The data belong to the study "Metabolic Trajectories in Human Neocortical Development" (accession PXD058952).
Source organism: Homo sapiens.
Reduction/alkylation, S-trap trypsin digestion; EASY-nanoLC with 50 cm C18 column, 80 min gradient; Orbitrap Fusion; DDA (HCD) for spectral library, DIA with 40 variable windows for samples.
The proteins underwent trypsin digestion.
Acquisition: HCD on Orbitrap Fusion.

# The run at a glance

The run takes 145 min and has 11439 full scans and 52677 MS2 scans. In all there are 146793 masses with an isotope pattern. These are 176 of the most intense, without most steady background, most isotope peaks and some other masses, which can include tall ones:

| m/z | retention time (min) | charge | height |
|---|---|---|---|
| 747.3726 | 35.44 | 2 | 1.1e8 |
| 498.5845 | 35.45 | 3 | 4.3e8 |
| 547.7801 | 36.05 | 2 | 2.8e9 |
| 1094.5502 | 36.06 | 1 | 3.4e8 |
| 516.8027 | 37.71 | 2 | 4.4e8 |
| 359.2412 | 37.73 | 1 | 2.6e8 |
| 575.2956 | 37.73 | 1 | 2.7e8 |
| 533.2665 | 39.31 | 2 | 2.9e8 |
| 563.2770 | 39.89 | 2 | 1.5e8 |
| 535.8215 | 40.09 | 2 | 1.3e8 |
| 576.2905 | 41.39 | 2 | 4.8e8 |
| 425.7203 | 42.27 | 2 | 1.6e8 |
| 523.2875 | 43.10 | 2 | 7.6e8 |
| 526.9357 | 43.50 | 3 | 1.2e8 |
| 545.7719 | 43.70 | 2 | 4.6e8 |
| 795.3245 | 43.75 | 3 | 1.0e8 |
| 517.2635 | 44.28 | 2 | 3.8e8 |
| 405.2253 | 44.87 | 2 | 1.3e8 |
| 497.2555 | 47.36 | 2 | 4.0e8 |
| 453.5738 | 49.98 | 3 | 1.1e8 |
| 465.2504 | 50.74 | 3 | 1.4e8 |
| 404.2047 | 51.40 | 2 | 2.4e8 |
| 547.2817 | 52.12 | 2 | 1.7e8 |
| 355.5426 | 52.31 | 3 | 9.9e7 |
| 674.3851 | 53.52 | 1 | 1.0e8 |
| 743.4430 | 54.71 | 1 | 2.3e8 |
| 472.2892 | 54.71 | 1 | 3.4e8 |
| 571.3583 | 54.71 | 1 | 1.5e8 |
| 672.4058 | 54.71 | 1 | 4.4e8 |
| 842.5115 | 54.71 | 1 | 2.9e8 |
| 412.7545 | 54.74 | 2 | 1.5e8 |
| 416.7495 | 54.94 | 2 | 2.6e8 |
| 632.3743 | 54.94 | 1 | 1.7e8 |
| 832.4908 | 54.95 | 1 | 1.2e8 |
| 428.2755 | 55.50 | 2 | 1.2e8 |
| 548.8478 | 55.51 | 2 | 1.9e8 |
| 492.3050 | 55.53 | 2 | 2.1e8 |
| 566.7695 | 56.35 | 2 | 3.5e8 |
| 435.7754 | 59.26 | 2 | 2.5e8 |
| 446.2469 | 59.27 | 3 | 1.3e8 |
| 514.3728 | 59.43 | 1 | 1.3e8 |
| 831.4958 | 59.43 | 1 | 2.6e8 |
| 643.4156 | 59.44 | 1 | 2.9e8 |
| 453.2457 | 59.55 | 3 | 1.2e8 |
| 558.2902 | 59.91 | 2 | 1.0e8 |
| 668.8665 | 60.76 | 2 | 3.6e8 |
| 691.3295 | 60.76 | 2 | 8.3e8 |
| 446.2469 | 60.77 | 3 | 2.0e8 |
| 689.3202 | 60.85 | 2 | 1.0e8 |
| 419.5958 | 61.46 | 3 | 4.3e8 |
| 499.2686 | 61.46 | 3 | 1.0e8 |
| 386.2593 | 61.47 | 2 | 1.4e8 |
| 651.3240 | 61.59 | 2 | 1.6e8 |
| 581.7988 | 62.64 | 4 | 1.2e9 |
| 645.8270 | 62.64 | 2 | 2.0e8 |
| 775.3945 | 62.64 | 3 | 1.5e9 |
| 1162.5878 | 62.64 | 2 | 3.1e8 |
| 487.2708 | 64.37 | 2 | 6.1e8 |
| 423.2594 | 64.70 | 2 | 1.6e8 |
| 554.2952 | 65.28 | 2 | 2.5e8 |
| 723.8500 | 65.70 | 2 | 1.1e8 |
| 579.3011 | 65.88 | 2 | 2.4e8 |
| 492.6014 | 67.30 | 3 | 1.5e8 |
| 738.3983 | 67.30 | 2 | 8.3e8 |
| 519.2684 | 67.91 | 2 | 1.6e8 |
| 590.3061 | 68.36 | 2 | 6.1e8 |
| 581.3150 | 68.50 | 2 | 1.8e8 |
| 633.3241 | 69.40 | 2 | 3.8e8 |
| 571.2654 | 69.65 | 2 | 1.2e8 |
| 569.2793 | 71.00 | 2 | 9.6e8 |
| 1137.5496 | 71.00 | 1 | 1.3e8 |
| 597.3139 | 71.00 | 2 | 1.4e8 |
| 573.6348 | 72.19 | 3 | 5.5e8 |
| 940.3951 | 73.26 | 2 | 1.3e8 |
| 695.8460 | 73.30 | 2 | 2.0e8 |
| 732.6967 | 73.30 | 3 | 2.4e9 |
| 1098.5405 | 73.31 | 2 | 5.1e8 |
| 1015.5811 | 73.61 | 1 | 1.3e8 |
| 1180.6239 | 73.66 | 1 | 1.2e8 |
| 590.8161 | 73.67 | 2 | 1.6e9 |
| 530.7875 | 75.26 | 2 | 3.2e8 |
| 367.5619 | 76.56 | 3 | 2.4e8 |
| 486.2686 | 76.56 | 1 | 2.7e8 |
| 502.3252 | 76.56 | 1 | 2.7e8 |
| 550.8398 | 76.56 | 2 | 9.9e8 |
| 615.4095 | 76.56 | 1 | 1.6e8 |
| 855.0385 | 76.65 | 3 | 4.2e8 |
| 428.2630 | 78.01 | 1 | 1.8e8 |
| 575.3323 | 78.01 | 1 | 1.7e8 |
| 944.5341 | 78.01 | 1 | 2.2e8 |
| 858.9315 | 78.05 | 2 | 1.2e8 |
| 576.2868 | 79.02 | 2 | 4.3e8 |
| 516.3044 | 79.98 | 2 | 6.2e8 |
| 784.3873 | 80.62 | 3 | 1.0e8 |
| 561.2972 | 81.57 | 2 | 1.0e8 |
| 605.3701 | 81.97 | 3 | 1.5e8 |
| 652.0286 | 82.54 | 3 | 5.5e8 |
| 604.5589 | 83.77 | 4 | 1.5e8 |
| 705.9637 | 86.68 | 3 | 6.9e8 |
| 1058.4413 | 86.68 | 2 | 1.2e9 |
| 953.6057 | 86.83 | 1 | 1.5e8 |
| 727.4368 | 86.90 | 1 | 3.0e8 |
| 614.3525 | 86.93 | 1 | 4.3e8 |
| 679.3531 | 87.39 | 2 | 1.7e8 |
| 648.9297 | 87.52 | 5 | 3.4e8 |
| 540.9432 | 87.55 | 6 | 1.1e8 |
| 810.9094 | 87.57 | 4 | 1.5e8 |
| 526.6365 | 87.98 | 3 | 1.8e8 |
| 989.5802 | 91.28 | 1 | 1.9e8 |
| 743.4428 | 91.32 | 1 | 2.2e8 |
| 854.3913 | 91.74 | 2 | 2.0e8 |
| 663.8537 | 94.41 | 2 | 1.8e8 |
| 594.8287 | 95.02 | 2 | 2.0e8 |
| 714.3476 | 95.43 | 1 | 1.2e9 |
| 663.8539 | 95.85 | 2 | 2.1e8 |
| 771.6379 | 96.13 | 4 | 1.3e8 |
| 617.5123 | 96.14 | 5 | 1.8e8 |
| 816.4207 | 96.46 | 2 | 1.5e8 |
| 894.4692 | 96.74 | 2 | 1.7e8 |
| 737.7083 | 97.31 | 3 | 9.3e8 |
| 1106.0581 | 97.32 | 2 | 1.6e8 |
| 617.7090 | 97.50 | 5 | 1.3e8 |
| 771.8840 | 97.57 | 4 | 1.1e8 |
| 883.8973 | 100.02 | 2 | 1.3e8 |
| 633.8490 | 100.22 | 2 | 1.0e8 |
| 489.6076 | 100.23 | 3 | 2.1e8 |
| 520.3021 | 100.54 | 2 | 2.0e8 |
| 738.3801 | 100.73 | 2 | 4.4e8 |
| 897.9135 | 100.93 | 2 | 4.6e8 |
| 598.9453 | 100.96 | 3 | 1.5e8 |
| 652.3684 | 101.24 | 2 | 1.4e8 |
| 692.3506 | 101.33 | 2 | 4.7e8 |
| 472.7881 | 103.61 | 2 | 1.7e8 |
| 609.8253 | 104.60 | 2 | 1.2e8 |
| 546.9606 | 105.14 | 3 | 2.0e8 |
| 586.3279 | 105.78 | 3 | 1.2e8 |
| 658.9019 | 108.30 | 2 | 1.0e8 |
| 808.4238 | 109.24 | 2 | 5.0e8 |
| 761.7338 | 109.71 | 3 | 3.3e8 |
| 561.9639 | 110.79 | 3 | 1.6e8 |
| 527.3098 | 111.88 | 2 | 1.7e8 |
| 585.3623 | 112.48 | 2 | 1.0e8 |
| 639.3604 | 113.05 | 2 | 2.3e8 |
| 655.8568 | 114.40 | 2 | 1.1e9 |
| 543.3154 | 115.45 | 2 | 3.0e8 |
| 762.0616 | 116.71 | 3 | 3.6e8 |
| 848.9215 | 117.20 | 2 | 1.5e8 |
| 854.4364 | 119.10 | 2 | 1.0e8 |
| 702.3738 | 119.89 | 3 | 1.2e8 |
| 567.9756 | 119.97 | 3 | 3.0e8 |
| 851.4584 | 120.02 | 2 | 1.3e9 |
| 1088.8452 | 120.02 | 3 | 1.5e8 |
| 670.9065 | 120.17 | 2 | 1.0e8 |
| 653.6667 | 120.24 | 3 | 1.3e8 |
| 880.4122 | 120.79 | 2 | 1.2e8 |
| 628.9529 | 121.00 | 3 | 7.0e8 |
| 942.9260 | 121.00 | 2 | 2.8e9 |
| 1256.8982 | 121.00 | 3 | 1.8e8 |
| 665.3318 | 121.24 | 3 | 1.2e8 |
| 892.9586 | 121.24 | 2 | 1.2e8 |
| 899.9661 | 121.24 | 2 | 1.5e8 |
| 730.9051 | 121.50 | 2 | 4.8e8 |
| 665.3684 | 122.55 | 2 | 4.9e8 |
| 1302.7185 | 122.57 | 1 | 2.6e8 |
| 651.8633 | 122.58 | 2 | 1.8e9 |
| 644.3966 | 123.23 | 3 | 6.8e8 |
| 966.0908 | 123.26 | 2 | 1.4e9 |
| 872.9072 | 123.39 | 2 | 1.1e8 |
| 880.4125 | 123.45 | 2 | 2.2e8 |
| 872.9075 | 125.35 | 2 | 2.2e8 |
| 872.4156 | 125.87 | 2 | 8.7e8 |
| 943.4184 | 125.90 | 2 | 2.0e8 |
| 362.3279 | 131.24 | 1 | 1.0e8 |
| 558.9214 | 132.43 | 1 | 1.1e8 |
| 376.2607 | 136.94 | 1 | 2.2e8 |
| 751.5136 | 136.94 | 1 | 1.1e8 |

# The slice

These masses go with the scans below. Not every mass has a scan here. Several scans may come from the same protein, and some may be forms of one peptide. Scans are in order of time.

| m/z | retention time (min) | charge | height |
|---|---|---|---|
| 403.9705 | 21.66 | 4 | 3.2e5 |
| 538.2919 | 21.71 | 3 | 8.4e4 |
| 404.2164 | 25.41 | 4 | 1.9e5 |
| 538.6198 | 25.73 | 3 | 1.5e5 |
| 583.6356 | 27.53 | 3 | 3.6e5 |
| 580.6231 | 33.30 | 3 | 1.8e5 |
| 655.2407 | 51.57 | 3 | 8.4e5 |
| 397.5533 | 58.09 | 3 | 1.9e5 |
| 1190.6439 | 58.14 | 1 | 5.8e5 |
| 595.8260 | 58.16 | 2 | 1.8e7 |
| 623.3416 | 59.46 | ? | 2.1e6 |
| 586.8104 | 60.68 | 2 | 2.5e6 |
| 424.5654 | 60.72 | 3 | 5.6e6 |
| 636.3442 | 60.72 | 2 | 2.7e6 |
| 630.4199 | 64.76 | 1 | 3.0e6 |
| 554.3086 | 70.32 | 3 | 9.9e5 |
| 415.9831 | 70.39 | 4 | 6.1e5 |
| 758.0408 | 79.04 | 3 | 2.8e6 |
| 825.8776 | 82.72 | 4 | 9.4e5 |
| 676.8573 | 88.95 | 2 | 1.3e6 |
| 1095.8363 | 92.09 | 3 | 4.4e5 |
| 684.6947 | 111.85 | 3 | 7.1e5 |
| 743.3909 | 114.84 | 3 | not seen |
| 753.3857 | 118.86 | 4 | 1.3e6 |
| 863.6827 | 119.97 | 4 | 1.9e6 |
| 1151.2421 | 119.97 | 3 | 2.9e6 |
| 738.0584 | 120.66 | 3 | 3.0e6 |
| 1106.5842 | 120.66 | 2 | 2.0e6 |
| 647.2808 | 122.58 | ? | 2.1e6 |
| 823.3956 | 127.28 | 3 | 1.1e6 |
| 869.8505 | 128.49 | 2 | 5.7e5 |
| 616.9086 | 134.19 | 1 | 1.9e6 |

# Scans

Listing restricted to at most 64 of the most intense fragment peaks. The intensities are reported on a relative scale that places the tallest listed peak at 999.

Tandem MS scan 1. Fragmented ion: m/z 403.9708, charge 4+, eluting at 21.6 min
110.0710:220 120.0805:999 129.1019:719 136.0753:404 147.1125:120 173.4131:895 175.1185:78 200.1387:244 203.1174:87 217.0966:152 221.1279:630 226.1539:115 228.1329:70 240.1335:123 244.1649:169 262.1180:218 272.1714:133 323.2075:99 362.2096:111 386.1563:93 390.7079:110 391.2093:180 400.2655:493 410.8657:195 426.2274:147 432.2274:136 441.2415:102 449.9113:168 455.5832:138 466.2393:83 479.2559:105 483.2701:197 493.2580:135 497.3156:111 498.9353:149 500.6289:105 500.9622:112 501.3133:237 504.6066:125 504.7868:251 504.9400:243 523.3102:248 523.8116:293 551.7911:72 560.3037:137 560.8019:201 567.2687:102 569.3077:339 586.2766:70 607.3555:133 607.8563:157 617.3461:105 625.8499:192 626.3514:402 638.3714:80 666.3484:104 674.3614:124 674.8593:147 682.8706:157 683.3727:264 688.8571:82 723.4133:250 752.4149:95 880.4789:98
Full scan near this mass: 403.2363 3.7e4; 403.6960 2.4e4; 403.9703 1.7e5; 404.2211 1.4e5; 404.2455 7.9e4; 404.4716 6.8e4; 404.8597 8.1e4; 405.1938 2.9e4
Assignment: TFNLEKQNHTPRK
Confidence in the match: almost certain, 99%
Source protein: Non-POU domain-containing octamer-binding protein (NONO, Q15233)
Labelled peaks: [(120.08, "immonium F"), (129.10, "y1-H2O+"), (221.13, "a2+"), (400.27, "y3+"), (569.31, "y9++"), (504.79, "y8++"), (501.31, "y4+"), (110.07, "immonium H"), (625.85, "y10++"), (682.87, "y11++"), (674.86, "y11-NH3++ isotope"), (455.58, "y11+++"), (560.30, "y9-H2O++"), (432.23, "y7-NH3++"), (504.61, "y12+++"), (674.36, "y11-NH3++"), (147.11, "y1+"), (880.48, "y7+"), (752.41, "y6+"), (638.37, "y5+")]

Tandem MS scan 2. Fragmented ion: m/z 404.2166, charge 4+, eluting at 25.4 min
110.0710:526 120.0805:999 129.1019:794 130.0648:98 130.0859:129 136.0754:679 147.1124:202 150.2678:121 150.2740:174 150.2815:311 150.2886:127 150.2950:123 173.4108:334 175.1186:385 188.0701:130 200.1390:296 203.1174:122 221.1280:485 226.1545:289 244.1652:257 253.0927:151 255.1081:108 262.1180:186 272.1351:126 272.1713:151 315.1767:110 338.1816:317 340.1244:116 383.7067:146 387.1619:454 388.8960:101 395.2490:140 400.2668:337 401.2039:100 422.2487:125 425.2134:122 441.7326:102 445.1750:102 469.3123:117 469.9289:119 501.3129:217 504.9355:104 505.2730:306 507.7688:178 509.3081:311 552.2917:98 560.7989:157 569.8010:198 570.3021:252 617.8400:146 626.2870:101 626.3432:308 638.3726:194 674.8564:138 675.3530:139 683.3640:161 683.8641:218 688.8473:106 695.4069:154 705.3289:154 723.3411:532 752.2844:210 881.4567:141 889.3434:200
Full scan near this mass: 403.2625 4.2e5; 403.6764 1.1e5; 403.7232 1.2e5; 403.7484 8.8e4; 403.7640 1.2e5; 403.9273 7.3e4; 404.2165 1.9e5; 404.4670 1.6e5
Against scan 1, this peptide measures about 0.98 Da heavier. Recurring here: scan 1's y1+, y3+, y4+ and y5+. Moved by the same mass, divided by the ion's charge: that scan's y7+ to 881.46, y9++ to 569.80, y10++ to 626.34, y11++ to 683.36, y12+++ to 504.94.
Assignment: TFNLEKQN[+0.9840]HTPRK
Confidence in the match: more likely than not, 80%
Other contenders: TFNLEKQ[+0.9840]NHTPRK - less likely, 20%
Source protein: Non-POU domain-containing octamer-binding protein (NONO, Q15233)
Labelled peaks (first sequence): [(120.08, "immonium F"), (129.10, "y1-H2O+"), (110.07, "immonium H"), (221.13, "a2+"), (400.27, "y3+"), (626.34, "y10++"), (570.30, "y9++ isotope"), (683.86, "y11++ isotope"), (501.31, "y4+"), (147.11, "y1+"), (569.80, "y9++"), (638.37, "y5+"), (683.36, "y11++"), (560.80, "y9-H2O++"), (881.46, "y7+"), (675.35, "y11-NH3++ isotope"), (674.86, "y11-NH3++"), (130.09, "y1-NH3+"), (504.94, "y12+++")]

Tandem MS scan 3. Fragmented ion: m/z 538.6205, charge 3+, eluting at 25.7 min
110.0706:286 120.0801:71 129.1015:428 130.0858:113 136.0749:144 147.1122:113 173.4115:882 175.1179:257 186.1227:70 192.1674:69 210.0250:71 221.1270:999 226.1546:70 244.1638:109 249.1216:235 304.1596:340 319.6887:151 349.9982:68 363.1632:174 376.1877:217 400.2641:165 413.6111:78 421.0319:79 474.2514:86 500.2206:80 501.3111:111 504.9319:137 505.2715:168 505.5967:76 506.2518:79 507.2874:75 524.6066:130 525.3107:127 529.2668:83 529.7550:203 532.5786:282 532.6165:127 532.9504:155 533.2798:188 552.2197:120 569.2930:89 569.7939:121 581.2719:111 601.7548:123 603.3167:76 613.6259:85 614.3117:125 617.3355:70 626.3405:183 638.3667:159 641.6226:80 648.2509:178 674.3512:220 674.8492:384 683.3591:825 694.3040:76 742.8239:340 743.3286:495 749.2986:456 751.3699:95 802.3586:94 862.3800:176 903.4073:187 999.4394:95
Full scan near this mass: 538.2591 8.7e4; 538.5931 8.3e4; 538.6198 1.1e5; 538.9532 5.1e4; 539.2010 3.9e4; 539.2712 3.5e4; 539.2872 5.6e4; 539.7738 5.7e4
Against scan 1, the neutral mass is about 0.99 Da heavier. The peaks in common include that scan's y1+, y3+, y4+ and y5+. Shifted by that mass, divided by the ion's charge: that scan's y8++ to 505.27, y9++ to 569.79, y10++ to 626.34, y11++ to 683.36, y12+++ to 504.93.
Assignment: TFNLEKQN[+0.9840]HTPRK
Confidence in the match: highly likely, 90%
Other contenders: TFNLEKQ[+0.9840]NHTPRK - less likely, 10%
Source protein: Non-POU domain-containing octamer-binding protein (NONO, Q15233)
Labelled peaks (first sequence): [(221.13, "a2+"), (683.36, "y11++"), (129.10, "y1-H2O+"), (674.85, "y11-NH3++"), (110.07, "immonium H"), (249.12, "b2+"), (674.35, "y11-H2O++"), (533.28, "precursor-H2O+++ 2nd isotope"), (626.34, "y10++"), (363.16, "b3+"), (505.27, "y8++"), (400.26, "y3+"), (638.37, "y5+"), (532.95, "precursor-H2O+++ isotope"), (319.69, "y5++"), (504.93, "y12+++"), (532.62, "precursor-H2O+++"), (569.79, "y9++"), (130.09, "y1-NH3+"), (147.11, "y1+"), (501.31, "y4+"), (120.08, "immonium F"), (617.34, "y10-H2O++")]

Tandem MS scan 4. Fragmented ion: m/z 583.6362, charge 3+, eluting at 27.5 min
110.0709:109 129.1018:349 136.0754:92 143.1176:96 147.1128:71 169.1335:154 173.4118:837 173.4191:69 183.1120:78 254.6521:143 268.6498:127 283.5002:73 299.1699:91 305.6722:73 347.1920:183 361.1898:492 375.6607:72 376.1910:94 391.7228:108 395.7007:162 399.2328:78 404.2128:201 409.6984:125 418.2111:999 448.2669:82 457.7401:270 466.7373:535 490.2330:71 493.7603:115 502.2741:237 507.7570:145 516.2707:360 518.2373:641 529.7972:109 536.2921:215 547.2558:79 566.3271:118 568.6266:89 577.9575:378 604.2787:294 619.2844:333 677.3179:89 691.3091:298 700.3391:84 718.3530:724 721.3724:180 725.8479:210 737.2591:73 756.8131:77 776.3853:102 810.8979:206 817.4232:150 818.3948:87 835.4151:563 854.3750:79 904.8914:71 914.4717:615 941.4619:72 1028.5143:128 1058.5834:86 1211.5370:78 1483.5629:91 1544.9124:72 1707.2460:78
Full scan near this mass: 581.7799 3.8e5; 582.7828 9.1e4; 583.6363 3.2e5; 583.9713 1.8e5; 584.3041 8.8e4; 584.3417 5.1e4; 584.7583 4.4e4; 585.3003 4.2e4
Assignment: RELHGQNPVVTPC[+57.0215]NK
Confidence in the match: almost certain, 99%
Source protein: Cleavage and polyadenylation specificity factor subunit 6 (CPSF6, Q16630)
Labelled peaks: [(418.21, "b7++"), (718.35, "y6+"), (518.24, "y4+"), (914.47, "y8+"), (835.42, "b7+"), (466.74, "b8++"), (361.19, "b6++"), (577.96, "precursor-NH3+++"), (516.27, "b9++"), (129.10, "y1-H2O+"), (619.28, "y5+"), (457.74, "y8++"), (536.29, "b4+"), (721.37, "b6+"), (817.42, "y7+"), (507.76, "b9-NH3++"), (1028.51, "y9+"), (268.65, "b4++"), (409.70, "b7-NH3++"), (110.07, "immonium H"), (818.39, "b7-NH3+"), (700.34, "y6-H2O+"), (399.23, "b3+"), (147.11, "y1+")]

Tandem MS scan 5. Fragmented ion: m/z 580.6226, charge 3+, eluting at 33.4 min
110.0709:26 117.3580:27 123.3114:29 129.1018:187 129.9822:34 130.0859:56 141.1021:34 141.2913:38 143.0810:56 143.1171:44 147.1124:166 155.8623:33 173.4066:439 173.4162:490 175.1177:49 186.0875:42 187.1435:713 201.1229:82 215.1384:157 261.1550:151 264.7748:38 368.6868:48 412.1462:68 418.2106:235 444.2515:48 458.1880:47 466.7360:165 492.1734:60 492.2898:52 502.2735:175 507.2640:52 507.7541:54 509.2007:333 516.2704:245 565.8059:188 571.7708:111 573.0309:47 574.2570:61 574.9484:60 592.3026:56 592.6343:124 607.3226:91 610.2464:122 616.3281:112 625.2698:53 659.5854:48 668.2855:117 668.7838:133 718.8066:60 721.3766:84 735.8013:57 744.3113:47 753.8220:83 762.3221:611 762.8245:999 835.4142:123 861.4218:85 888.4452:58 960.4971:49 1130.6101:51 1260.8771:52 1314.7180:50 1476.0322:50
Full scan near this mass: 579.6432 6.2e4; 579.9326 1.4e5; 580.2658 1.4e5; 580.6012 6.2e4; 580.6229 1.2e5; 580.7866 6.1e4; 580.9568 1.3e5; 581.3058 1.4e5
Compared with scan 4, this peptide measures about 9.04 Da lighter. Recurring here: that scan's b6+, b7+, b7++, b8++, b9++ and y1+. Shifted by that mass: that scan's y4+ to 509.20, y5+ to 610.25.
Assignment: RELHGQNPVVTPC[+47.9847]NK
Confidence in the match: highly likely, 90%
Source protein: Cleavage and polyadenylation specificity factor subunit 6 (CPSF6, Q16630)
Labelled peaks: [(509.20, "y4+"), (516.27, "b9++"), (418.21, "b7++"), (565.81, "b10++"), (129.10, "y1-H2O+"), (147.11, "y1+"), (466.74, "b8++"), (261.16, "y2+"), (835.41, "b7+"), (610.25, "y5+"), (616.33, "b11++"), (607.32, "b11-H2O++"), (721.38, "b6+"), (412.15, "y3+"), (492.17, "y4-NH3+"), (574.95, "precursor-NH3+++"), (130.09, "y1-NH3+"), (507.75, "b9-NH3++"), (507.26, "b9-H2O++"), (1130.61, "b10+"), (110.07, "immonium H")]

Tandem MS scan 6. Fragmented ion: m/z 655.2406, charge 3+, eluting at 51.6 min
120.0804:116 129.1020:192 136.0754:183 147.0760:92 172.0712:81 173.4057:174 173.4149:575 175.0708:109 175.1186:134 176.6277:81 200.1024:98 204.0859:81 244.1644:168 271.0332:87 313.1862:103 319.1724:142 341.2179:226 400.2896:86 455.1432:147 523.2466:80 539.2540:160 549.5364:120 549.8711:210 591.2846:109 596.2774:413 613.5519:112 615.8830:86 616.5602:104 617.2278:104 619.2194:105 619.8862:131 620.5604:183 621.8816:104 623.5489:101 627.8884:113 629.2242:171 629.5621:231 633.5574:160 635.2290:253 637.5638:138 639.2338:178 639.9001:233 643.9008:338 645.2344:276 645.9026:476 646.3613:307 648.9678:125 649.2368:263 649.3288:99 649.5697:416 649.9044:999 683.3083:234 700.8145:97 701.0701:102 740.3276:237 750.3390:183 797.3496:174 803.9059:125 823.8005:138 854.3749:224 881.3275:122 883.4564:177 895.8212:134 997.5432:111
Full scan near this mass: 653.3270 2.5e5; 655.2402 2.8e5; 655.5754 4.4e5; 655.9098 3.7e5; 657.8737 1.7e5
Assignment: unidentified

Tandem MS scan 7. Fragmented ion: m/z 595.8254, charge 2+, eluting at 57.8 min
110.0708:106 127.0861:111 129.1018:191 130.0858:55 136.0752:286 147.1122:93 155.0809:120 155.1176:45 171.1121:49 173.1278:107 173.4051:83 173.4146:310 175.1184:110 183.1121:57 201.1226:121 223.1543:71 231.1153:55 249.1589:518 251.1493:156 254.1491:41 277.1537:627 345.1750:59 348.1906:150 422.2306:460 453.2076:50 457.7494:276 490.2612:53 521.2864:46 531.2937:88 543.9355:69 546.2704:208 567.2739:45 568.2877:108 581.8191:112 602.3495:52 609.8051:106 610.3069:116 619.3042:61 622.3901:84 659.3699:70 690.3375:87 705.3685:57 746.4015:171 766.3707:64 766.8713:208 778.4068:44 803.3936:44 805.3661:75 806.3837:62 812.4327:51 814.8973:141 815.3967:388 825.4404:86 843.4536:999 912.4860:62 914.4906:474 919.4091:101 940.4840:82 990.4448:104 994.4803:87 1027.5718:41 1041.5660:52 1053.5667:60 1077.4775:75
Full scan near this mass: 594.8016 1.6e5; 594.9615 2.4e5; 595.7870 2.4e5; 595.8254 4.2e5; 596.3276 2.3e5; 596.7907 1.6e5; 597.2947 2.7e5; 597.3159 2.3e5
Assignment: YLAPSGPSGTLK
Confidence in the match: almost certain, 99%
Source protein: Fascin (FSCN1, Q16658)
Labelled peaks: [(843.45, "y9+"), (277.15, "b2+"), (249.16, "a2+"), (914.49, "y10+"), (422.23, "y9++"), (136.08, "immonium Y"), (457.75, "y10++"), (129.10, "y1-H2O+"), (746.40, "y8+"), (348.19, "b3+"), (155.08, "int. GP"), (127.09, "int. GP-CO"), (147.11, "y1+"), (825.44, "y9-H2O+"), (659.37, "y7+"), (130.09, "y1-NH3+"), (602.35, "y6+"), (1027.57, "y11+")]

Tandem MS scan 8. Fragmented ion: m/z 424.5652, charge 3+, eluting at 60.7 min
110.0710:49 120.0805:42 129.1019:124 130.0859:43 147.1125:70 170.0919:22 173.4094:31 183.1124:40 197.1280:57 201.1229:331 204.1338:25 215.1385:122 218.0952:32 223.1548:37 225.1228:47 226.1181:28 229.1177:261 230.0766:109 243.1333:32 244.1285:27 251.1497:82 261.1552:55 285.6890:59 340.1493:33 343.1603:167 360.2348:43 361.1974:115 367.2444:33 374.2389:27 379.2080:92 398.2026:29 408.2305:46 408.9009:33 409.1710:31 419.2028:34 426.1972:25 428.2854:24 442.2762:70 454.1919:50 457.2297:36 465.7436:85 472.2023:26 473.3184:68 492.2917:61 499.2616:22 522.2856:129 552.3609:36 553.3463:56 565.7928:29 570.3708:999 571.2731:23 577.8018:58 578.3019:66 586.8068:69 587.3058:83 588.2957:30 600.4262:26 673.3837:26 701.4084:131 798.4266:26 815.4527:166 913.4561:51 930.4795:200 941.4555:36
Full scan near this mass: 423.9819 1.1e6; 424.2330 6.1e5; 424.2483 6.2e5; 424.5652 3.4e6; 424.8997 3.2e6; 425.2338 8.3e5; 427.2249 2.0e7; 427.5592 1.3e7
Assignment: VELDNMPLRGK
Confidence in the match: almost certain, 99%
Source protein: Non-POU domain-containing octamer-binding protein (NONO, Q15233)
Labelled peaks: [(570.37, "y5+"), (201.12, "a2+"), (229.12, "b2+"), (930.48, "y8+"), (343.16, "int. LDN"), (815.45, "y7+"), (701.41, "y6+"), (522.29, "y9++"), (129.10, "y1-H2O+"), (215.14, "int. EL-CO"), (230.08, "int. DN"), (465.74, "y8++"), (587.31, "y10++ isotope"), (147.11, "y1+"), (586.81, "y10++"), (473.32, "y4+"), (578.30, "y10-H2O++ isotope"), (285.69, "y5++"), (577.80, "y10-H2O++"), (553.35, "y5-NH3+"), (913.46, "y8-NH3+"), (225.12, "int. EL-H2O"), (408.23, "y7++"), (130.09, "y1-NH3+"), (360.23, "y3+"), (457.23, "b4+"), (367.24, "int. PLR"), (243.13, "int. EL"), (798.43, "y7-NH3+"), (472.20, "int. ELDN"), (204.13, "y2+"), (571.27, "b5+")]

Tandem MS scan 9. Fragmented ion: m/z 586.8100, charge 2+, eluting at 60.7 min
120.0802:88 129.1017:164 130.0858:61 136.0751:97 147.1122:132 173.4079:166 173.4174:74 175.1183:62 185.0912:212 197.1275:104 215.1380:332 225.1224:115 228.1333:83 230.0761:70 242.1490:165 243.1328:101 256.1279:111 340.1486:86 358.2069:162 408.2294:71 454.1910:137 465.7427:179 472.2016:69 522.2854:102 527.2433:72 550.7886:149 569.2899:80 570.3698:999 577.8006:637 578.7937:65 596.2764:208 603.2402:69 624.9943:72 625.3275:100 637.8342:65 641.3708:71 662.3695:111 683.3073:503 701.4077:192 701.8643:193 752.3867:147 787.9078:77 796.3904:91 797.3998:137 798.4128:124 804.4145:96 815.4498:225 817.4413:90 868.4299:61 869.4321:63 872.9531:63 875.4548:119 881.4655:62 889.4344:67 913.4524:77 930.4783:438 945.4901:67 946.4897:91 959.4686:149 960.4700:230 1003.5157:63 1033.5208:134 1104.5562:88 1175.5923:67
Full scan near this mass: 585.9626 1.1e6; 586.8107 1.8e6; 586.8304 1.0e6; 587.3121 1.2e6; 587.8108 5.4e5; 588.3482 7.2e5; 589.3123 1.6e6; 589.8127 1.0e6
Compared with scan 8, the neutral mass is about 99.07 Da lighter. Shared peaks include scan 8's y1+, y5+, y6+, y7+, y7++, y8+, y8++ and y9++. Shifted by that mass: scan 8's b5+ to 472.20 (b4+ here).
Assignment: ELDNMPLRGK
Confidence in the match: almost certain, 99%
Source protein: Non-POU domain-containing octamer-binding protein (NONO, Q15233)
Labelled peaks: [(570.37, "y5+"), (577.80, "precursor-H2O++"), (930.48, "y8+"), (215.14, "a2+"), (815.45, "y7+"), (701.41, "y6+"), (465.74, "y8++"), (129.10, "y1-H2O+"), (454.19, "b4-H2O+"), (147.11, "y1+"), (225.12, "b2-H2O+"), (522.29, "y9++"), (243.13, "b2+"), (340.15, "b3-H2O+"), (913.45, "y8-NH3+"), (408.23, "y7++"), (230.08, "int. DN"), (472.20, "b4+"), (603.24, "b5+"), (130.09, "y1-NH3+")]

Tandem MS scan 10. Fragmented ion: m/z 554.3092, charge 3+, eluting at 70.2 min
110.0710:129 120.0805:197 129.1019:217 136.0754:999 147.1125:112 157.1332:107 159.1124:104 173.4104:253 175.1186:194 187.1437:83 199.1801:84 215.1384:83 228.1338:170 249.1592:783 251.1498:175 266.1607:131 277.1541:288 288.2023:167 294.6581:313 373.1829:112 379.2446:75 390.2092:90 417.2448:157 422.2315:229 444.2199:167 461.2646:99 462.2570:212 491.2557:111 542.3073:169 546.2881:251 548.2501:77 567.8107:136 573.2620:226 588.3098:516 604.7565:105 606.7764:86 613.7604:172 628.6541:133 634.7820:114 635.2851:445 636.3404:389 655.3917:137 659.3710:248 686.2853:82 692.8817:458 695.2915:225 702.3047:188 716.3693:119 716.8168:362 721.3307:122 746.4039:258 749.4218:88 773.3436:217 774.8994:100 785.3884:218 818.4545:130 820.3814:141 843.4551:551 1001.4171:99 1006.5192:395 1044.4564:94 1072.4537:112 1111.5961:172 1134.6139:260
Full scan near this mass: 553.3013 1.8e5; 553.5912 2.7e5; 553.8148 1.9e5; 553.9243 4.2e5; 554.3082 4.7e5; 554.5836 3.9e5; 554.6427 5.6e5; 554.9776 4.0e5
Assignment: YIIHKYPSLELER
Confidence in the match: almost certain, 99%
Source protein: Heterochromatin protein 1-binding protein 3 (HP1BP3, Q5SSJ5)
Labelled peaks: [(136.08, "immonium Y"), (249.16, "a2+"), (843.46, "y7+"), (692.88, "y11++"), (1006.52, "y8+"), (636.34, "y10++"), (277.15, "b2+"), (1134.61, "y9+"), (746.40, "y6+"), (546.29, "y4+"), (659.37, "y5+"), (422.23, "y7++"), (462.26, "y11+++"), (175.12, "y1+"), (251.15, "int. IH"), (542.31, "int. IHKY"), (417.24, "y3+"), (655.39, "b5+"), (567.81, "y9++"), (266.16, "int. HK"), (818.45, "b6+"), (110.07, "immonium H"), (749.42, "y12++"), (379.24, "int. IHK")]

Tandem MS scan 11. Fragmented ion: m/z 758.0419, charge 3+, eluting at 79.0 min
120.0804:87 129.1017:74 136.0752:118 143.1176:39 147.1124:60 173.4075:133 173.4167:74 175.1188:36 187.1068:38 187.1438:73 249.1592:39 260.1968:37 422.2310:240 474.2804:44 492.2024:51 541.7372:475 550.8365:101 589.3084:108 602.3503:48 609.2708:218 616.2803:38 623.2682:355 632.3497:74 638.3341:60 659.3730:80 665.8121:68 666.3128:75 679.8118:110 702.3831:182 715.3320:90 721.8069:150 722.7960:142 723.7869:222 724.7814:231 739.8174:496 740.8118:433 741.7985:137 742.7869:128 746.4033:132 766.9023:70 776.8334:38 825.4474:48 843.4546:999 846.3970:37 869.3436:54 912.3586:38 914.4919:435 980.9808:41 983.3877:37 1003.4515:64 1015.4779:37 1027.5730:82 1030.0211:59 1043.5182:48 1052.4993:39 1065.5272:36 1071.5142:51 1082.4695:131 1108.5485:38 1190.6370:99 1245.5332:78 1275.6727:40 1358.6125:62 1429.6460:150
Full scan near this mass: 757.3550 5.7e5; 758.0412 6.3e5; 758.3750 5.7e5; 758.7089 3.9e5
Against scan 7, the neutral mass is about 1081.47 Da heavier. The peaks in common include that scan's y1+, y6+, y7+, y8+, y9+, y9++, y10+ and y11+. Shifted by that mass: that scan's b2+ to 1358.61 (b11+ here), b3+ to 1429.65 (b12+ here).
Assignment: VAFRDC[+47.9847]EGRYLAPSGPSGTLK
Confidence in the match: highly likely, 90%
Source protein: Fascin (FSCN1, Q16658)
Labelled peaks: [(843.45, "y9+"), (541.74, "b9++"), (914.49, "y10+"), (623.27, "b10++"), (422.23, "y9++"), (702.38, "y14++"), (1429.65, "b12+"), (746.40, "y8+"), (1082.47, "b9+"), (136.08, "immonium Y"), (679.81, "b11++"), (589.31, "b5+"), (1190.64, "y12+"), (715.33, "b12++"), (120.08, "immonium F"), (1027.57, "y11+"), (659.37, "y7+"), (1245.53, "b10+"), (129.10, "y1-H2O+"), (766.90, "y15++"), (1358.61, "b11+"), (147.11, "y1+"), (869.34, "b7+"), (825.45, "y9-H2O+"), (602.35, "y6+"), (474.28, "b4+"), (143.12, "a2+"), (260.20, "y2+")]

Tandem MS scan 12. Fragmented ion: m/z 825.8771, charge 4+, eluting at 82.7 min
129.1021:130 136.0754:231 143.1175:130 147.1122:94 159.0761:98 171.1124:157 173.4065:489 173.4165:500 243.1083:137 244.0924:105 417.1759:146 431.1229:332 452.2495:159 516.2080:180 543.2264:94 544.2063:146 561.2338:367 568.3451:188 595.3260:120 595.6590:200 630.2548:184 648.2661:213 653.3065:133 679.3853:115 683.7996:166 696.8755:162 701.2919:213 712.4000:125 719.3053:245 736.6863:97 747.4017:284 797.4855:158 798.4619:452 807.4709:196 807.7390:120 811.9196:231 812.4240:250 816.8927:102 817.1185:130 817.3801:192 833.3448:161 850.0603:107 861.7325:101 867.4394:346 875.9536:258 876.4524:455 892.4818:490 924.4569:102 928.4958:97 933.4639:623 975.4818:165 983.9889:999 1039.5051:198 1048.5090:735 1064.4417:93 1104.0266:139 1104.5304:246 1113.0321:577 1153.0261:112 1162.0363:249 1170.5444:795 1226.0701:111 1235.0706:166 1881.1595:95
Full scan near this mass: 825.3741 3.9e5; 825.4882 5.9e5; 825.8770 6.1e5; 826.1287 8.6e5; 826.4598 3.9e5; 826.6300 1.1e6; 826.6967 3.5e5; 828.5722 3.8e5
Assignment: QGM[+15.9949]DLSANQDEETDQETFQLEIDRDTKK
Confidence in the match: almost certain, 99%
Source protein: Fascin (FSCN1, Q16658)
Labelled peaks: [(983.99, "y16++"), (1170.54, "y19++"), (1048.51, "y17++"), (933.46, "y15++"), (1113.03, "y18++"), (876.45, "y14++ isotope"), (561.23, "b5+"), (867.44, "y14-NH3++"), (431.12, "b4-NH3+"), (747.40, "y12++"), (875.95, "y14++"), (812.42, "y13++ isotope"), (1162.04, "y19-NH3++"), (1104.53, "y18-H2O++ isotope"), (719.31, "b7+"), (811.92, "y13++"), (701.29, "b7-H2O+"), (648.27, "b6+"), (1039.51, "y17-H2O++"), (630.25, "b6-H2O+"), (975.48, "y16-NH3++"), (696.88, "y11++"), (833.34, "b8+"), (544.21, "b5-NH3+"), (1104.03, "y18-H2O++"), (243.11, "int. NQ"), (129.10, "y1-H2O+"), (1226.07, "y20-NH3++"), (244.09, "int. QD"), (924.46, "y15-H2O++"), (159.08, "int. SA"), (147.11, "y1+"), (543.23, "b5-H2O+")]

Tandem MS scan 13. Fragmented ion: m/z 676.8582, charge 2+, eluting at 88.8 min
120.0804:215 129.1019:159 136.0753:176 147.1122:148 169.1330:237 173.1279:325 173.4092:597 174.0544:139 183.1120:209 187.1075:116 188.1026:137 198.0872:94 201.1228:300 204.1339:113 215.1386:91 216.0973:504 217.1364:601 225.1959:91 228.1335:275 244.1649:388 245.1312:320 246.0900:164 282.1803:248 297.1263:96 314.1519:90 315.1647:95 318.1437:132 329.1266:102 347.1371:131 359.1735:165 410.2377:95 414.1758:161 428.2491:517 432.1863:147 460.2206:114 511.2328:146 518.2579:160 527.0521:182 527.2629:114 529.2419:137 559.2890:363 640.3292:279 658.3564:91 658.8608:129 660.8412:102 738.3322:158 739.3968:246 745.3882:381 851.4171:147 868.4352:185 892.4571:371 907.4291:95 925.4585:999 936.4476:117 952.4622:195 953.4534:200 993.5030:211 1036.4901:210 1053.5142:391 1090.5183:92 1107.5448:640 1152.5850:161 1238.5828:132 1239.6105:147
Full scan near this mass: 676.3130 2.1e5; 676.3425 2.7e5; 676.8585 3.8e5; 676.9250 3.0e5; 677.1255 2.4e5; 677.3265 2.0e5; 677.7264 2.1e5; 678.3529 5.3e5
Assignment: LSVQGEVSTFTGK
Confidence in the match: almost certain, 99%
Source protein: Malectin (MLEC, Q14165)
Labelled peaks: [(925.46, "y9+"), (428.25, "b4+"), (1053.51, "y10+"), (173.13, "a2+"), (201.12, "b2+"), (640.33, "y6+"), (282.18, "b3-H2O+"), (739.40, "y7+"), (120.08, "immonium F"), (1036.49, "y10-NH3+"), (183.11, "b2-H2O+"), (868.44, "y8+"), (1152.59, "y11+"), (518.26, "y10-H2O++"), (129.10, "y1-H2O+"), (147.11, "y1+"), (851.42, "y8-NH3+"), (1239.61, "y12+"), (187.11, "y2-NH3+"), (527.26, "y10++"), (204.13, "y2+"), (410.24, "b4-H2O+"), (315.16, "int. SVQ")]
Looks chimeric with: IMNTFSVMPSPK (2+), giving y2+ 244.16, b2+ 245.13, b3+ 359.17, b4+ 460.22, y5+ 559.29, y6+ 658.36, y7+ 745.39, y8+ 892.46, y9+ 993.50, y10+ 1107.54, y11+ 1238.58

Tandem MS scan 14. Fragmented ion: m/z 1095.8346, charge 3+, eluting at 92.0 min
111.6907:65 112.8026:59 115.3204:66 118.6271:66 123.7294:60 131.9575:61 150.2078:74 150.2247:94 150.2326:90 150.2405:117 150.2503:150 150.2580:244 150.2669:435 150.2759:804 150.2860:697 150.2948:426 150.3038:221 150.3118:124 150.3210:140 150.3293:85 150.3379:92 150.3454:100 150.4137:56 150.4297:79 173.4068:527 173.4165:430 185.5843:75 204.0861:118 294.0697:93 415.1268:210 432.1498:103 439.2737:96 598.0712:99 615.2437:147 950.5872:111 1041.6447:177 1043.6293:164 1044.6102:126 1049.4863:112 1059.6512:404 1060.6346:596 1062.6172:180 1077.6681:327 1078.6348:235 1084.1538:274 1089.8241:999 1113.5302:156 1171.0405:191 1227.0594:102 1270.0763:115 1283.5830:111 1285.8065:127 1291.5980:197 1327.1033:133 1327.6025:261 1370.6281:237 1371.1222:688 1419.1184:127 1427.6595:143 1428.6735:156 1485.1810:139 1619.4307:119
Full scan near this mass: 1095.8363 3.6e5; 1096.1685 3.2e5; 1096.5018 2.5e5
Assignment: QGMDLSANQDEETDQETFQ[+0.9840]LEIDRDTKK
Confidence in the match: less likely, 25%
Other contenders: QGMDLSANQDEETDQ[+0.9840]ETFQLEIDRDTKK - less likely, 25%
Source protein: Fascin (FSCN1, Q16658), if the peptide is right
Labelled peaks (first sequence): [(1089.82, "precursor-H2O+++"), (1371.12, "y23++"), (1327.60, "y22++"), (415.13, "b4-NH3+"), (1171.04, "y19++"), (1113.53, "y18++"), (615.24, "b6-NH3+"), (1427.66, "y24++"), (1485.18, "y25++"), (1283.58, "y21-NH3++"), (432.15, "b4+")]

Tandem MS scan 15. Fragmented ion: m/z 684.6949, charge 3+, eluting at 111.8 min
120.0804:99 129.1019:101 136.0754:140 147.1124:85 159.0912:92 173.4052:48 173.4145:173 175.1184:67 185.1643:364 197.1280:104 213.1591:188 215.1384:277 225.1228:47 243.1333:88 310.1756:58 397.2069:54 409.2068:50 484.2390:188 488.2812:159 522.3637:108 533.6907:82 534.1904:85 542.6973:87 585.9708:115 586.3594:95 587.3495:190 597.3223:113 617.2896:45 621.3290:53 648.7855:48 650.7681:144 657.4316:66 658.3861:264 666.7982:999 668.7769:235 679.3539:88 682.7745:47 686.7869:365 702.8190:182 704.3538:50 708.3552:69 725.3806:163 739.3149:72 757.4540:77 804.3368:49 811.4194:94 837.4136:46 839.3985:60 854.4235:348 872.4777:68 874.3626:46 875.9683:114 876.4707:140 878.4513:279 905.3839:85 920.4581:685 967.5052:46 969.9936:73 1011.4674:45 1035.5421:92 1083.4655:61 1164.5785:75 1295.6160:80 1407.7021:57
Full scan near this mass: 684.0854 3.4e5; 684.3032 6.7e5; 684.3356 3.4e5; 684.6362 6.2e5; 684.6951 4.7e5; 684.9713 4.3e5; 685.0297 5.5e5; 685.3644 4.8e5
Assignment: IVSMTLDKEYDVAVEAIR
Confidence in the match: almost certain, 99%
Source protein: Cohesin subunit SA-1 (STAG1, Q8WVM7)
Labelled peaks: [(920.46, "y16++"), (185.16, "a2+"), (658.39, "y6+"), (587.35, "y5+"), (213.16, "b2+"), (488.28, "y4+"), (136.08, "immonium Y"), (811.42, "y14++"), (1035.54, "y9+"), (1295.62, "b11+"), (757.45, "y7+"), (1164.58, "y10+"), (969.99, "y17++"), (872.48, "y8+"), (175.12, "y1+"), (1407.70, "y12+"), (704.35, "y12++")]

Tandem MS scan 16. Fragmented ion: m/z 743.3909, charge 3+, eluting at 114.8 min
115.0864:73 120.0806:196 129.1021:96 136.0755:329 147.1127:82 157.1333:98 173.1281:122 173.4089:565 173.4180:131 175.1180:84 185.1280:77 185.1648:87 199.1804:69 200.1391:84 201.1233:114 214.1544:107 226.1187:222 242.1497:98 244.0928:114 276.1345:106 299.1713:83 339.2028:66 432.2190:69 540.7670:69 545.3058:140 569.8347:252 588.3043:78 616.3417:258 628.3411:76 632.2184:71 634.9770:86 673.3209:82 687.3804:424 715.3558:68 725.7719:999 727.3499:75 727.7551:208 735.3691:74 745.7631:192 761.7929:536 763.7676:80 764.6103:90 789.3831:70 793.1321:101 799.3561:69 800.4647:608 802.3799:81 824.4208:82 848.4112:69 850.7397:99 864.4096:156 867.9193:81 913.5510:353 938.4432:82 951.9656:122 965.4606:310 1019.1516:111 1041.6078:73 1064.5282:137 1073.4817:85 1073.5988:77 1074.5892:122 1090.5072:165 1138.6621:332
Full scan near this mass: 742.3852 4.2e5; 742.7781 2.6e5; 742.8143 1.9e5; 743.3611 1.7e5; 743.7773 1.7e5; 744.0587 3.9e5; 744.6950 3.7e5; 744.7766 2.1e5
Assignment: QLTVQMM[+15.9949]QNPQILAALQER
Confidence in the match: about even, 50%
Other contenders: QLTVQM[+15.9949]MQNPQILAALQER - about even, 45%
Source protein: Nucleosome assembly protein 1-like 1 (NAP1L1, P55209)
Labelled peaks (first sequence): [(800.46, "y7+"), (687.38, "y6+"), (913.55, "y8+"), (1138.66, "y10+"), (616.34, "y5+"), (569.83, "y10++"), (1090.51, "b9+"), (545.31, "y4+"), (214.15, "a2+"), (242.15, "b2+"), (1073.48, "b9-NH3+"), (175.12, "y1+"), (1041.61, "y9+"), (848.41, "b7+"), (432.22, "y3+"), (339.20, "int. PQI")]

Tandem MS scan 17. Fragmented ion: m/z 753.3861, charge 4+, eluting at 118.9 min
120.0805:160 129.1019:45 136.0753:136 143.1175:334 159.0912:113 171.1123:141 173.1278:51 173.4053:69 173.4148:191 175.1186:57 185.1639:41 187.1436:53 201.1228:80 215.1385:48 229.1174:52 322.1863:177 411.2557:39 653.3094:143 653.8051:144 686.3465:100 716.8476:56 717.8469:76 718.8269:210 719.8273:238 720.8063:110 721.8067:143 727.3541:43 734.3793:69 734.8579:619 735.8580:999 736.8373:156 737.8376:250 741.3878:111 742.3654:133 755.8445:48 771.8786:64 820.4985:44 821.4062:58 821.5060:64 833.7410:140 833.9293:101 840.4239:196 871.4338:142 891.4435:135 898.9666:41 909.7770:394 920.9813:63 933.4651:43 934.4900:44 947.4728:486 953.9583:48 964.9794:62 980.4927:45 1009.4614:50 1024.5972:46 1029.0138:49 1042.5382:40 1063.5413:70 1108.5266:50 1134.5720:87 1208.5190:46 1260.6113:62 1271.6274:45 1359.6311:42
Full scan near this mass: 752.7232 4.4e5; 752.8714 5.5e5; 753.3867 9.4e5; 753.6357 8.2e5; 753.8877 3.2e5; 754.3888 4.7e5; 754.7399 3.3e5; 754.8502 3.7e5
Assignment: AVIDLNNRWFN[+0.9840]GQPIHAELSPVTDFR
Confidence in the match: almost certain, 98%
Source protein: Splicing factor U2AF 35 kDa subunit (U2AF1, Q01081)
Labelled peaks: [(947.47, "y24+++"), (909.78, "y23+++"), (143.12, "a2+"), (322.19, "y2+"), (120.08, "immonium F"), (871.43, "y22+++"), (171.11, "b2+"), (833.74, "y21+++"), (891.44, "y16++"), (159.09, "immonium W"), (741.39, "y13++"), (833.93, "y15++"), (1134.57, "y10+"), (1063.54, "y9+"), (734.38, "y6+"), (964.98, "y17++"), (821.41, "y7+"), (175.12, "y1+"), (1271.63, "y11+"), (980.49, "y25+++"), (934.49, "y8+")]

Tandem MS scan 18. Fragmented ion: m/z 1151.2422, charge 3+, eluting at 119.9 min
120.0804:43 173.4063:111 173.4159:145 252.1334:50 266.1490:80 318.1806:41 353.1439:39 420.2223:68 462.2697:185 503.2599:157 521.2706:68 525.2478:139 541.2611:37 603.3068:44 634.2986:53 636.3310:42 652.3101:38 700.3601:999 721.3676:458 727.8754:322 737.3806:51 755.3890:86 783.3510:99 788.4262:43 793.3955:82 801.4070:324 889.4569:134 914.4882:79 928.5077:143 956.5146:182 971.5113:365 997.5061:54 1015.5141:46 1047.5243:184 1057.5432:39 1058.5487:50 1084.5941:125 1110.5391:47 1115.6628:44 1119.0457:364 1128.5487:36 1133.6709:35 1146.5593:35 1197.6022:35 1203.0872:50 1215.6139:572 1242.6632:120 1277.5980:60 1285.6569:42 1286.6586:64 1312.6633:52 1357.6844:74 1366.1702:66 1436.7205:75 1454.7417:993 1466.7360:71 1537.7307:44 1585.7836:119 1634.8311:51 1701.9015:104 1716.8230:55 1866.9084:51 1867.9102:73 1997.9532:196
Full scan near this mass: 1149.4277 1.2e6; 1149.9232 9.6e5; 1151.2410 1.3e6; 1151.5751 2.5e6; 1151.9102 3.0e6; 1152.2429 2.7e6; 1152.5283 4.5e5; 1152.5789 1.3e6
Assignment: GAMPPAPVPAGTPAPPGPATMMPDGTLGLTPPTTER
Confidence in the match: almost certain, 99%
Source protein: Non-POU domain-containing octamer-binding protein (NONO, Q15233)
Labelled peaks: [(700.36, "y6+"), (1454.74, "y14+"), (1215.61, "b14+"), (721.37, "b8+"), (971.51, "y9+"), (1119.05, "y22++"), (801.41, "y7+"), (727.88, "y14++"), (1997.95, "b22+"), (462.27, "int. PPAPV"), (1047.52, "b12+"), (525.25, "b6+"), (889.46, "b10+"), (1084.59, "y10+"), (1242.66, "y12+"), (1585.78, "y15+"), (793.40, "y15++"), (266.15, "int. PPA"), (914.49, "y8+"), (1436.72, "y14-H2O+"), (1357.68, "y13+"), (1867.91, "b21+ isotope"), (1466.74, "b17+"), (420.22, "int. PAPPG"), (521.27, "int. PPGPAT"), (1366.17, "y28++"), (1716.82, "y16+"), (1312.66, "b15+"), (1866.91, "b21+"), (1634.83, "b19+"), (1203.09, "y24++"), (252.13, "int. PPG"), (1110.54, "y22-NH3++"), (603.31, "y5+"), (541.26, "int. PDGTLG"), (1197.60, "b14-H2O+")]

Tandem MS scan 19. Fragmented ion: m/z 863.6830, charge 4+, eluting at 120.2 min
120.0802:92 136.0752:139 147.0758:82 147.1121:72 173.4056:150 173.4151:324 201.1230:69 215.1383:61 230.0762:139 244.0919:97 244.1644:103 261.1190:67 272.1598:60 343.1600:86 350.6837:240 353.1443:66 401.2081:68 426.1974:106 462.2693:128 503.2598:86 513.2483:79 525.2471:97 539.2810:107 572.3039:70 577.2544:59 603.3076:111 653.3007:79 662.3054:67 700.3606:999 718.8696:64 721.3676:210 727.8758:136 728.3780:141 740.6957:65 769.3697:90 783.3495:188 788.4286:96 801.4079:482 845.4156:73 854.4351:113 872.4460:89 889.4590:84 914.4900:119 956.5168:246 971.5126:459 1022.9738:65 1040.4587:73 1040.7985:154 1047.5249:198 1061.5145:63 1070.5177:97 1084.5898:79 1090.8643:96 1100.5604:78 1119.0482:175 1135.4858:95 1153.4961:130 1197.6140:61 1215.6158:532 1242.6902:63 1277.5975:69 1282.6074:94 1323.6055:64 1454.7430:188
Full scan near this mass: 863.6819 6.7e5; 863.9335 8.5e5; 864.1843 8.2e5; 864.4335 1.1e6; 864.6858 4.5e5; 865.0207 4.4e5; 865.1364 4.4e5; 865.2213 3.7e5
Same neutral mass as scan 18, in a different charge state and at about the same time. The peaks in common include scan 18's y6+, y7+, y8+, y9+, y10+, y14+, y14++ and y22++.
Assignment: GAMPPAPVPAGTPAPPGPATMMPDGTLGLTPPTTER
Confidence in the match: highly likely, 90%
Source protein: Non-POU domain-containing octamer-binding protein (NONO, Q15233)
Labelled peaks: [(700.36, "y6+"), (1215.62, "b14+"), (801.41, "y7+"), (971.51, "y9+"), (350.68, "y6++"), (721.37, "b8+"), (1047.52, "b12+"), (1454.74, "y14+"), (1119.05, "y22++"), (728.38, "y14++ isotope"), (727.88, "y14++"), (462.27, "int. PPAPV"), (914.49, "y8+"), (603.31, "y5+"), (1070.52, "y21++"), (525.25, "b6+"), (889.46, "b10+"), (1084.59, "y10+"), (401.21, "y7++"), (718.87, "y14-H2O++"), (1061.51, "y21-H2O++"), (1197.61, "b14-H2O+"), (215.14, "int. TL"), (272.16, "int. GTL")]

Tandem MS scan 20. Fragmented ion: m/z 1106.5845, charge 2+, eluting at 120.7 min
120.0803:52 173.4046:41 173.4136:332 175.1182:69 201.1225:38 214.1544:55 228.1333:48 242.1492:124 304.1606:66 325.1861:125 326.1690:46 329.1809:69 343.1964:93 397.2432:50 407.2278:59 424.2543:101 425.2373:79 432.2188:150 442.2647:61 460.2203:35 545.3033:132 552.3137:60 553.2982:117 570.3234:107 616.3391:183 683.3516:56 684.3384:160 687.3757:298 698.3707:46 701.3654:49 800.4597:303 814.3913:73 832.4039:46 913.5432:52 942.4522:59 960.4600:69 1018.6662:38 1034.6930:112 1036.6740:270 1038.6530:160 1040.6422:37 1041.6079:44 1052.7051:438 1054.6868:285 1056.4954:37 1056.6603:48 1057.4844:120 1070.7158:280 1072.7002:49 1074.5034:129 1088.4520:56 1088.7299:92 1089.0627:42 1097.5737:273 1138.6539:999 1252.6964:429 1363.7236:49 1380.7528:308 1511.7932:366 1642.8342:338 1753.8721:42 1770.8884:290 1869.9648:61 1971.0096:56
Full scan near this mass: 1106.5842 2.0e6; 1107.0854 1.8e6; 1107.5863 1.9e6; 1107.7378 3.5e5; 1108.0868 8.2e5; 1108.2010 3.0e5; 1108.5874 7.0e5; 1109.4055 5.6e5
Assignment: QLTVQMMQNPQILAALQER
Confidence in the match: almost certain, 99%
Source protein: Nucleosome assembly protein 1-like 1 (NAP1L1, P55209)
Labelled peaks: [(1138.65, "y10+"), (1252.70, "y11+"), (1511.79, "y13+"), (1642.83, "y14+"), (1380.75, "y12+"), (800.46, "y7+"), (687.38, "y6+"), (1770.89, "y15+"), (1097.57, "precursor-H2O++"), (616.34, "y5+"), (684.34, "b6-NH3+"), (432.22, "y3+"), (545.30, "y4+"), (1074.50, "b9+"), (325.19, "b3-H2O+"), (242.15, "b2+"), (1057.48, "b9-NH3+"), (553.30, "b5-NH3+"), (570.32, "b5+"), (424.25, "b4-H2O+"), (343.20, "b3+"), (425.24, "b4-NH3+"), (814.39, "b7-H2O+"), (329.18, "int. TVQ"), (175.12, "y1+"), (960.46, "b8+"), (304.16, "y2+"), (1869.96, "y16+"), (442.26, "b4+"), (552.31, "b5-H2O+"), (942.45, "b8-H2O+"), (1971.01, "y17+"), (683.35, "b6-H2O+"), (214.15, "a2+"), (913.54, "y8+"), (701.37, "b6+"), (1363.72, "y12-NH3+"), (228.13, "int. VQ"), (326.17, "b3-NH3+"), (832.40, "b7+"), (1041.61, "y9+"), (1753.87, "y15-NH3+"), (201.12, "int. TV"), (1056.50, "b9-H2O+"), (460.22, "int. TVQM")]

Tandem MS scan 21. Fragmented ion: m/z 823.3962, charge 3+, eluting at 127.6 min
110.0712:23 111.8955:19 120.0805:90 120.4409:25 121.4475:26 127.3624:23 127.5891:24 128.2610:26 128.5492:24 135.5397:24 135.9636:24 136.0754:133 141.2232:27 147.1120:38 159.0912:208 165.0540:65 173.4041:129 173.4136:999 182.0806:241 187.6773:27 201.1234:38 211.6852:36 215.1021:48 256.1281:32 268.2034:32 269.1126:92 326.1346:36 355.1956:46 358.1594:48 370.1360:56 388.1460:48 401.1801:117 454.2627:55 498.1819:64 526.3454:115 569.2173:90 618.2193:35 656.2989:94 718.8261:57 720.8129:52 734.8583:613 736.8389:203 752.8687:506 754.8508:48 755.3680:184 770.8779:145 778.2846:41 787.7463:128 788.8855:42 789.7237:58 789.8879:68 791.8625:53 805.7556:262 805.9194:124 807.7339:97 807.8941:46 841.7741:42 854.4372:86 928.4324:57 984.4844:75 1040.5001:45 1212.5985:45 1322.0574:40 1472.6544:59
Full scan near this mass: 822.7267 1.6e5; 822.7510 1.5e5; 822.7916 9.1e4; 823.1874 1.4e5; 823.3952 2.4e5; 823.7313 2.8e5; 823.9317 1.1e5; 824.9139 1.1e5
Assignment: no peptide assigned

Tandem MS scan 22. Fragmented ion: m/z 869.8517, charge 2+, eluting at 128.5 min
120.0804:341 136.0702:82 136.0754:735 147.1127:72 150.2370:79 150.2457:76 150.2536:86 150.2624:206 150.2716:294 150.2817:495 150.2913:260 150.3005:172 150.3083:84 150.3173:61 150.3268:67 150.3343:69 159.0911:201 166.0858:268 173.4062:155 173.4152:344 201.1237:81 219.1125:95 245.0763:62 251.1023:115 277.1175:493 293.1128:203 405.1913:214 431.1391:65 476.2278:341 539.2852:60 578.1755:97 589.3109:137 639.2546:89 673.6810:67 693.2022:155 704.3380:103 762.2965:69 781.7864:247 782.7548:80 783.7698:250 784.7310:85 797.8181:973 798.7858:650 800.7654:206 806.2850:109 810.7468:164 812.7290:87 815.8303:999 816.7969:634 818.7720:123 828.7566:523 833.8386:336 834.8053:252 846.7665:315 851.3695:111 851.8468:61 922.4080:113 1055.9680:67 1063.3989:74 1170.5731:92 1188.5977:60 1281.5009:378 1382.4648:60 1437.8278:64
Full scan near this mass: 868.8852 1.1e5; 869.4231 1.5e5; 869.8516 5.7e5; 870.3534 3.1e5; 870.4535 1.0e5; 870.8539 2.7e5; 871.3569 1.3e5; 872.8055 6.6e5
Assignment: FAWAIDM[+15.9949]ADEDYEF
Confidence in the match: almost certain, 99%
Source protein: DNA topoisomerase 1 (TOP1, P11387)
Labelled peaks: [(136.08, "immonium Y"), (277.12, "y2-H2O+"), (1281.50, "b11+"), (120.08, "immonium F"), (476.23, "b4+"), (166.09, "y1+"), (405.19, "b3+"), (159.09, "immonium W"), (589.31, "b5+"), (922.41, "b8+"), (851.37, "b7+"), (704.34, "b6+"), (219.11, "b2+"), (431.14, "int. ADED")]

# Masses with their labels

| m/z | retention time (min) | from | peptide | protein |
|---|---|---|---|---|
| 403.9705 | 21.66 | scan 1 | TFNLEKQNHTPRK | NONO |
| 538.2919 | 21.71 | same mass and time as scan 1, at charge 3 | TFNLEKQNHTPRK | NONO |
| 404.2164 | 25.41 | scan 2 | TFNLEKQN[+0.9840]HTPRK (site uncertain) | NONO |
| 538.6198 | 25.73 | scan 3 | TFNLEKQN[+0.9840]HTPRK (site uncertain) | NONO |
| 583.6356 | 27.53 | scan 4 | RELHGQNPVVTPC[+57.0215]NK | CPSF6 |
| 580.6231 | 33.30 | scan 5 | RELHGQNPVVTPC[+47.9847]NK | CPSF6 |
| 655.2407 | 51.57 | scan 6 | not assigned | - |
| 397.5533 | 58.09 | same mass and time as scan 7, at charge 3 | YLAPSGPSGTLK | FSCN1 |
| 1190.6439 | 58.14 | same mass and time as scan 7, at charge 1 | YLAPSGPSGTLK | FSCN1 |
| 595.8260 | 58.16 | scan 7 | YLAPSGPSGTLK | FSCN1 |
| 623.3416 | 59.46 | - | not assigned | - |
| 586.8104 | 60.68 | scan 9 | ELDNMPLRGK | NONO |
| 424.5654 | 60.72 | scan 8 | VELDNMPLRGK | NONO |
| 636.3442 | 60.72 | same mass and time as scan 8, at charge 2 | VELDNMPLRGK | NONO |
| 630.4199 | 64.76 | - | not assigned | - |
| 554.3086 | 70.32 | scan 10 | YIIHKYPSLELER | HP1BP3 |
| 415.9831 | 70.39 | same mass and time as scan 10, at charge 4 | YIIHKYPSLELER | HP1BP3 |
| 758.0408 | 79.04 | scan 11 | VAFRDC[+47.9847]EGRYLAPSGPSGTLK | FSCN1 |
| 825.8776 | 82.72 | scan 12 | QGM[+15.9949]DLSANQDEETDQETFQLEIDRDTKK | FSCN1 |
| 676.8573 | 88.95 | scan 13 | LSVQGEVSTFTGK | MLEC |
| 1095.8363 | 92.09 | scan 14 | QGMDLSANQDEETDQETFQ[+0.9840]LEIDRDTKK (only a guess) | FSCN1, if the peptide is right |
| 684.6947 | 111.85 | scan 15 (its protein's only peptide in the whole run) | IVSMTLDKEYDVAVEAIR | STAG1 (rests on one peptide) |
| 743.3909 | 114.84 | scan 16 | QLTVQMM[+15.9949]QNPQILAALQER (site uncertain) | NAP1L1 |
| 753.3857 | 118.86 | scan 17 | AVIDLNNRWFN[+0.9840]GQPIHAELSPVTDFR | U2AF1 |
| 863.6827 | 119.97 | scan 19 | GAMPPAPVPAGTPAPPGPATMMPDGTLGLTPPTTER | NONO |
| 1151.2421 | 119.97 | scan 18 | GAMPPAPVPAGTPAPPGPATMMPDGTLGLTPPTTER | NONO |
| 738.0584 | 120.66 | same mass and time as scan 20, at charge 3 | QLTVQMMQNPQILAALQER | NAP1L1 |
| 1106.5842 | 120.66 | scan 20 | QLTVQMMQNPQILAALQER | NAP1L1 |
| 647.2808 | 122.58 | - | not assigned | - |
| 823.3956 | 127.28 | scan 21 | not assigned | - |
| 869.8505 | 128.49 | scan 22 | FAWAIDM[+15.9949]ADEDYEF | TOP1 |
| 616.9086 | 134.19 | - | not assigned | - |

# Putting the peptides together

- Scans 1, 2, 3, 8, 9, 18 and 19: 4 peptides of Non-POU domain-containing octamer-binding protein (NONO, Q15233). These scans cover residues 6-18, 127-137 and 399-434 of its 471 residues.
- Scans 7, 11 and 12: 3 peptides of Fascin (FSCN1, Q16658). These scans cover residues 221-241 and 277-304 of its 493 residues. Scan 14 may belong here too.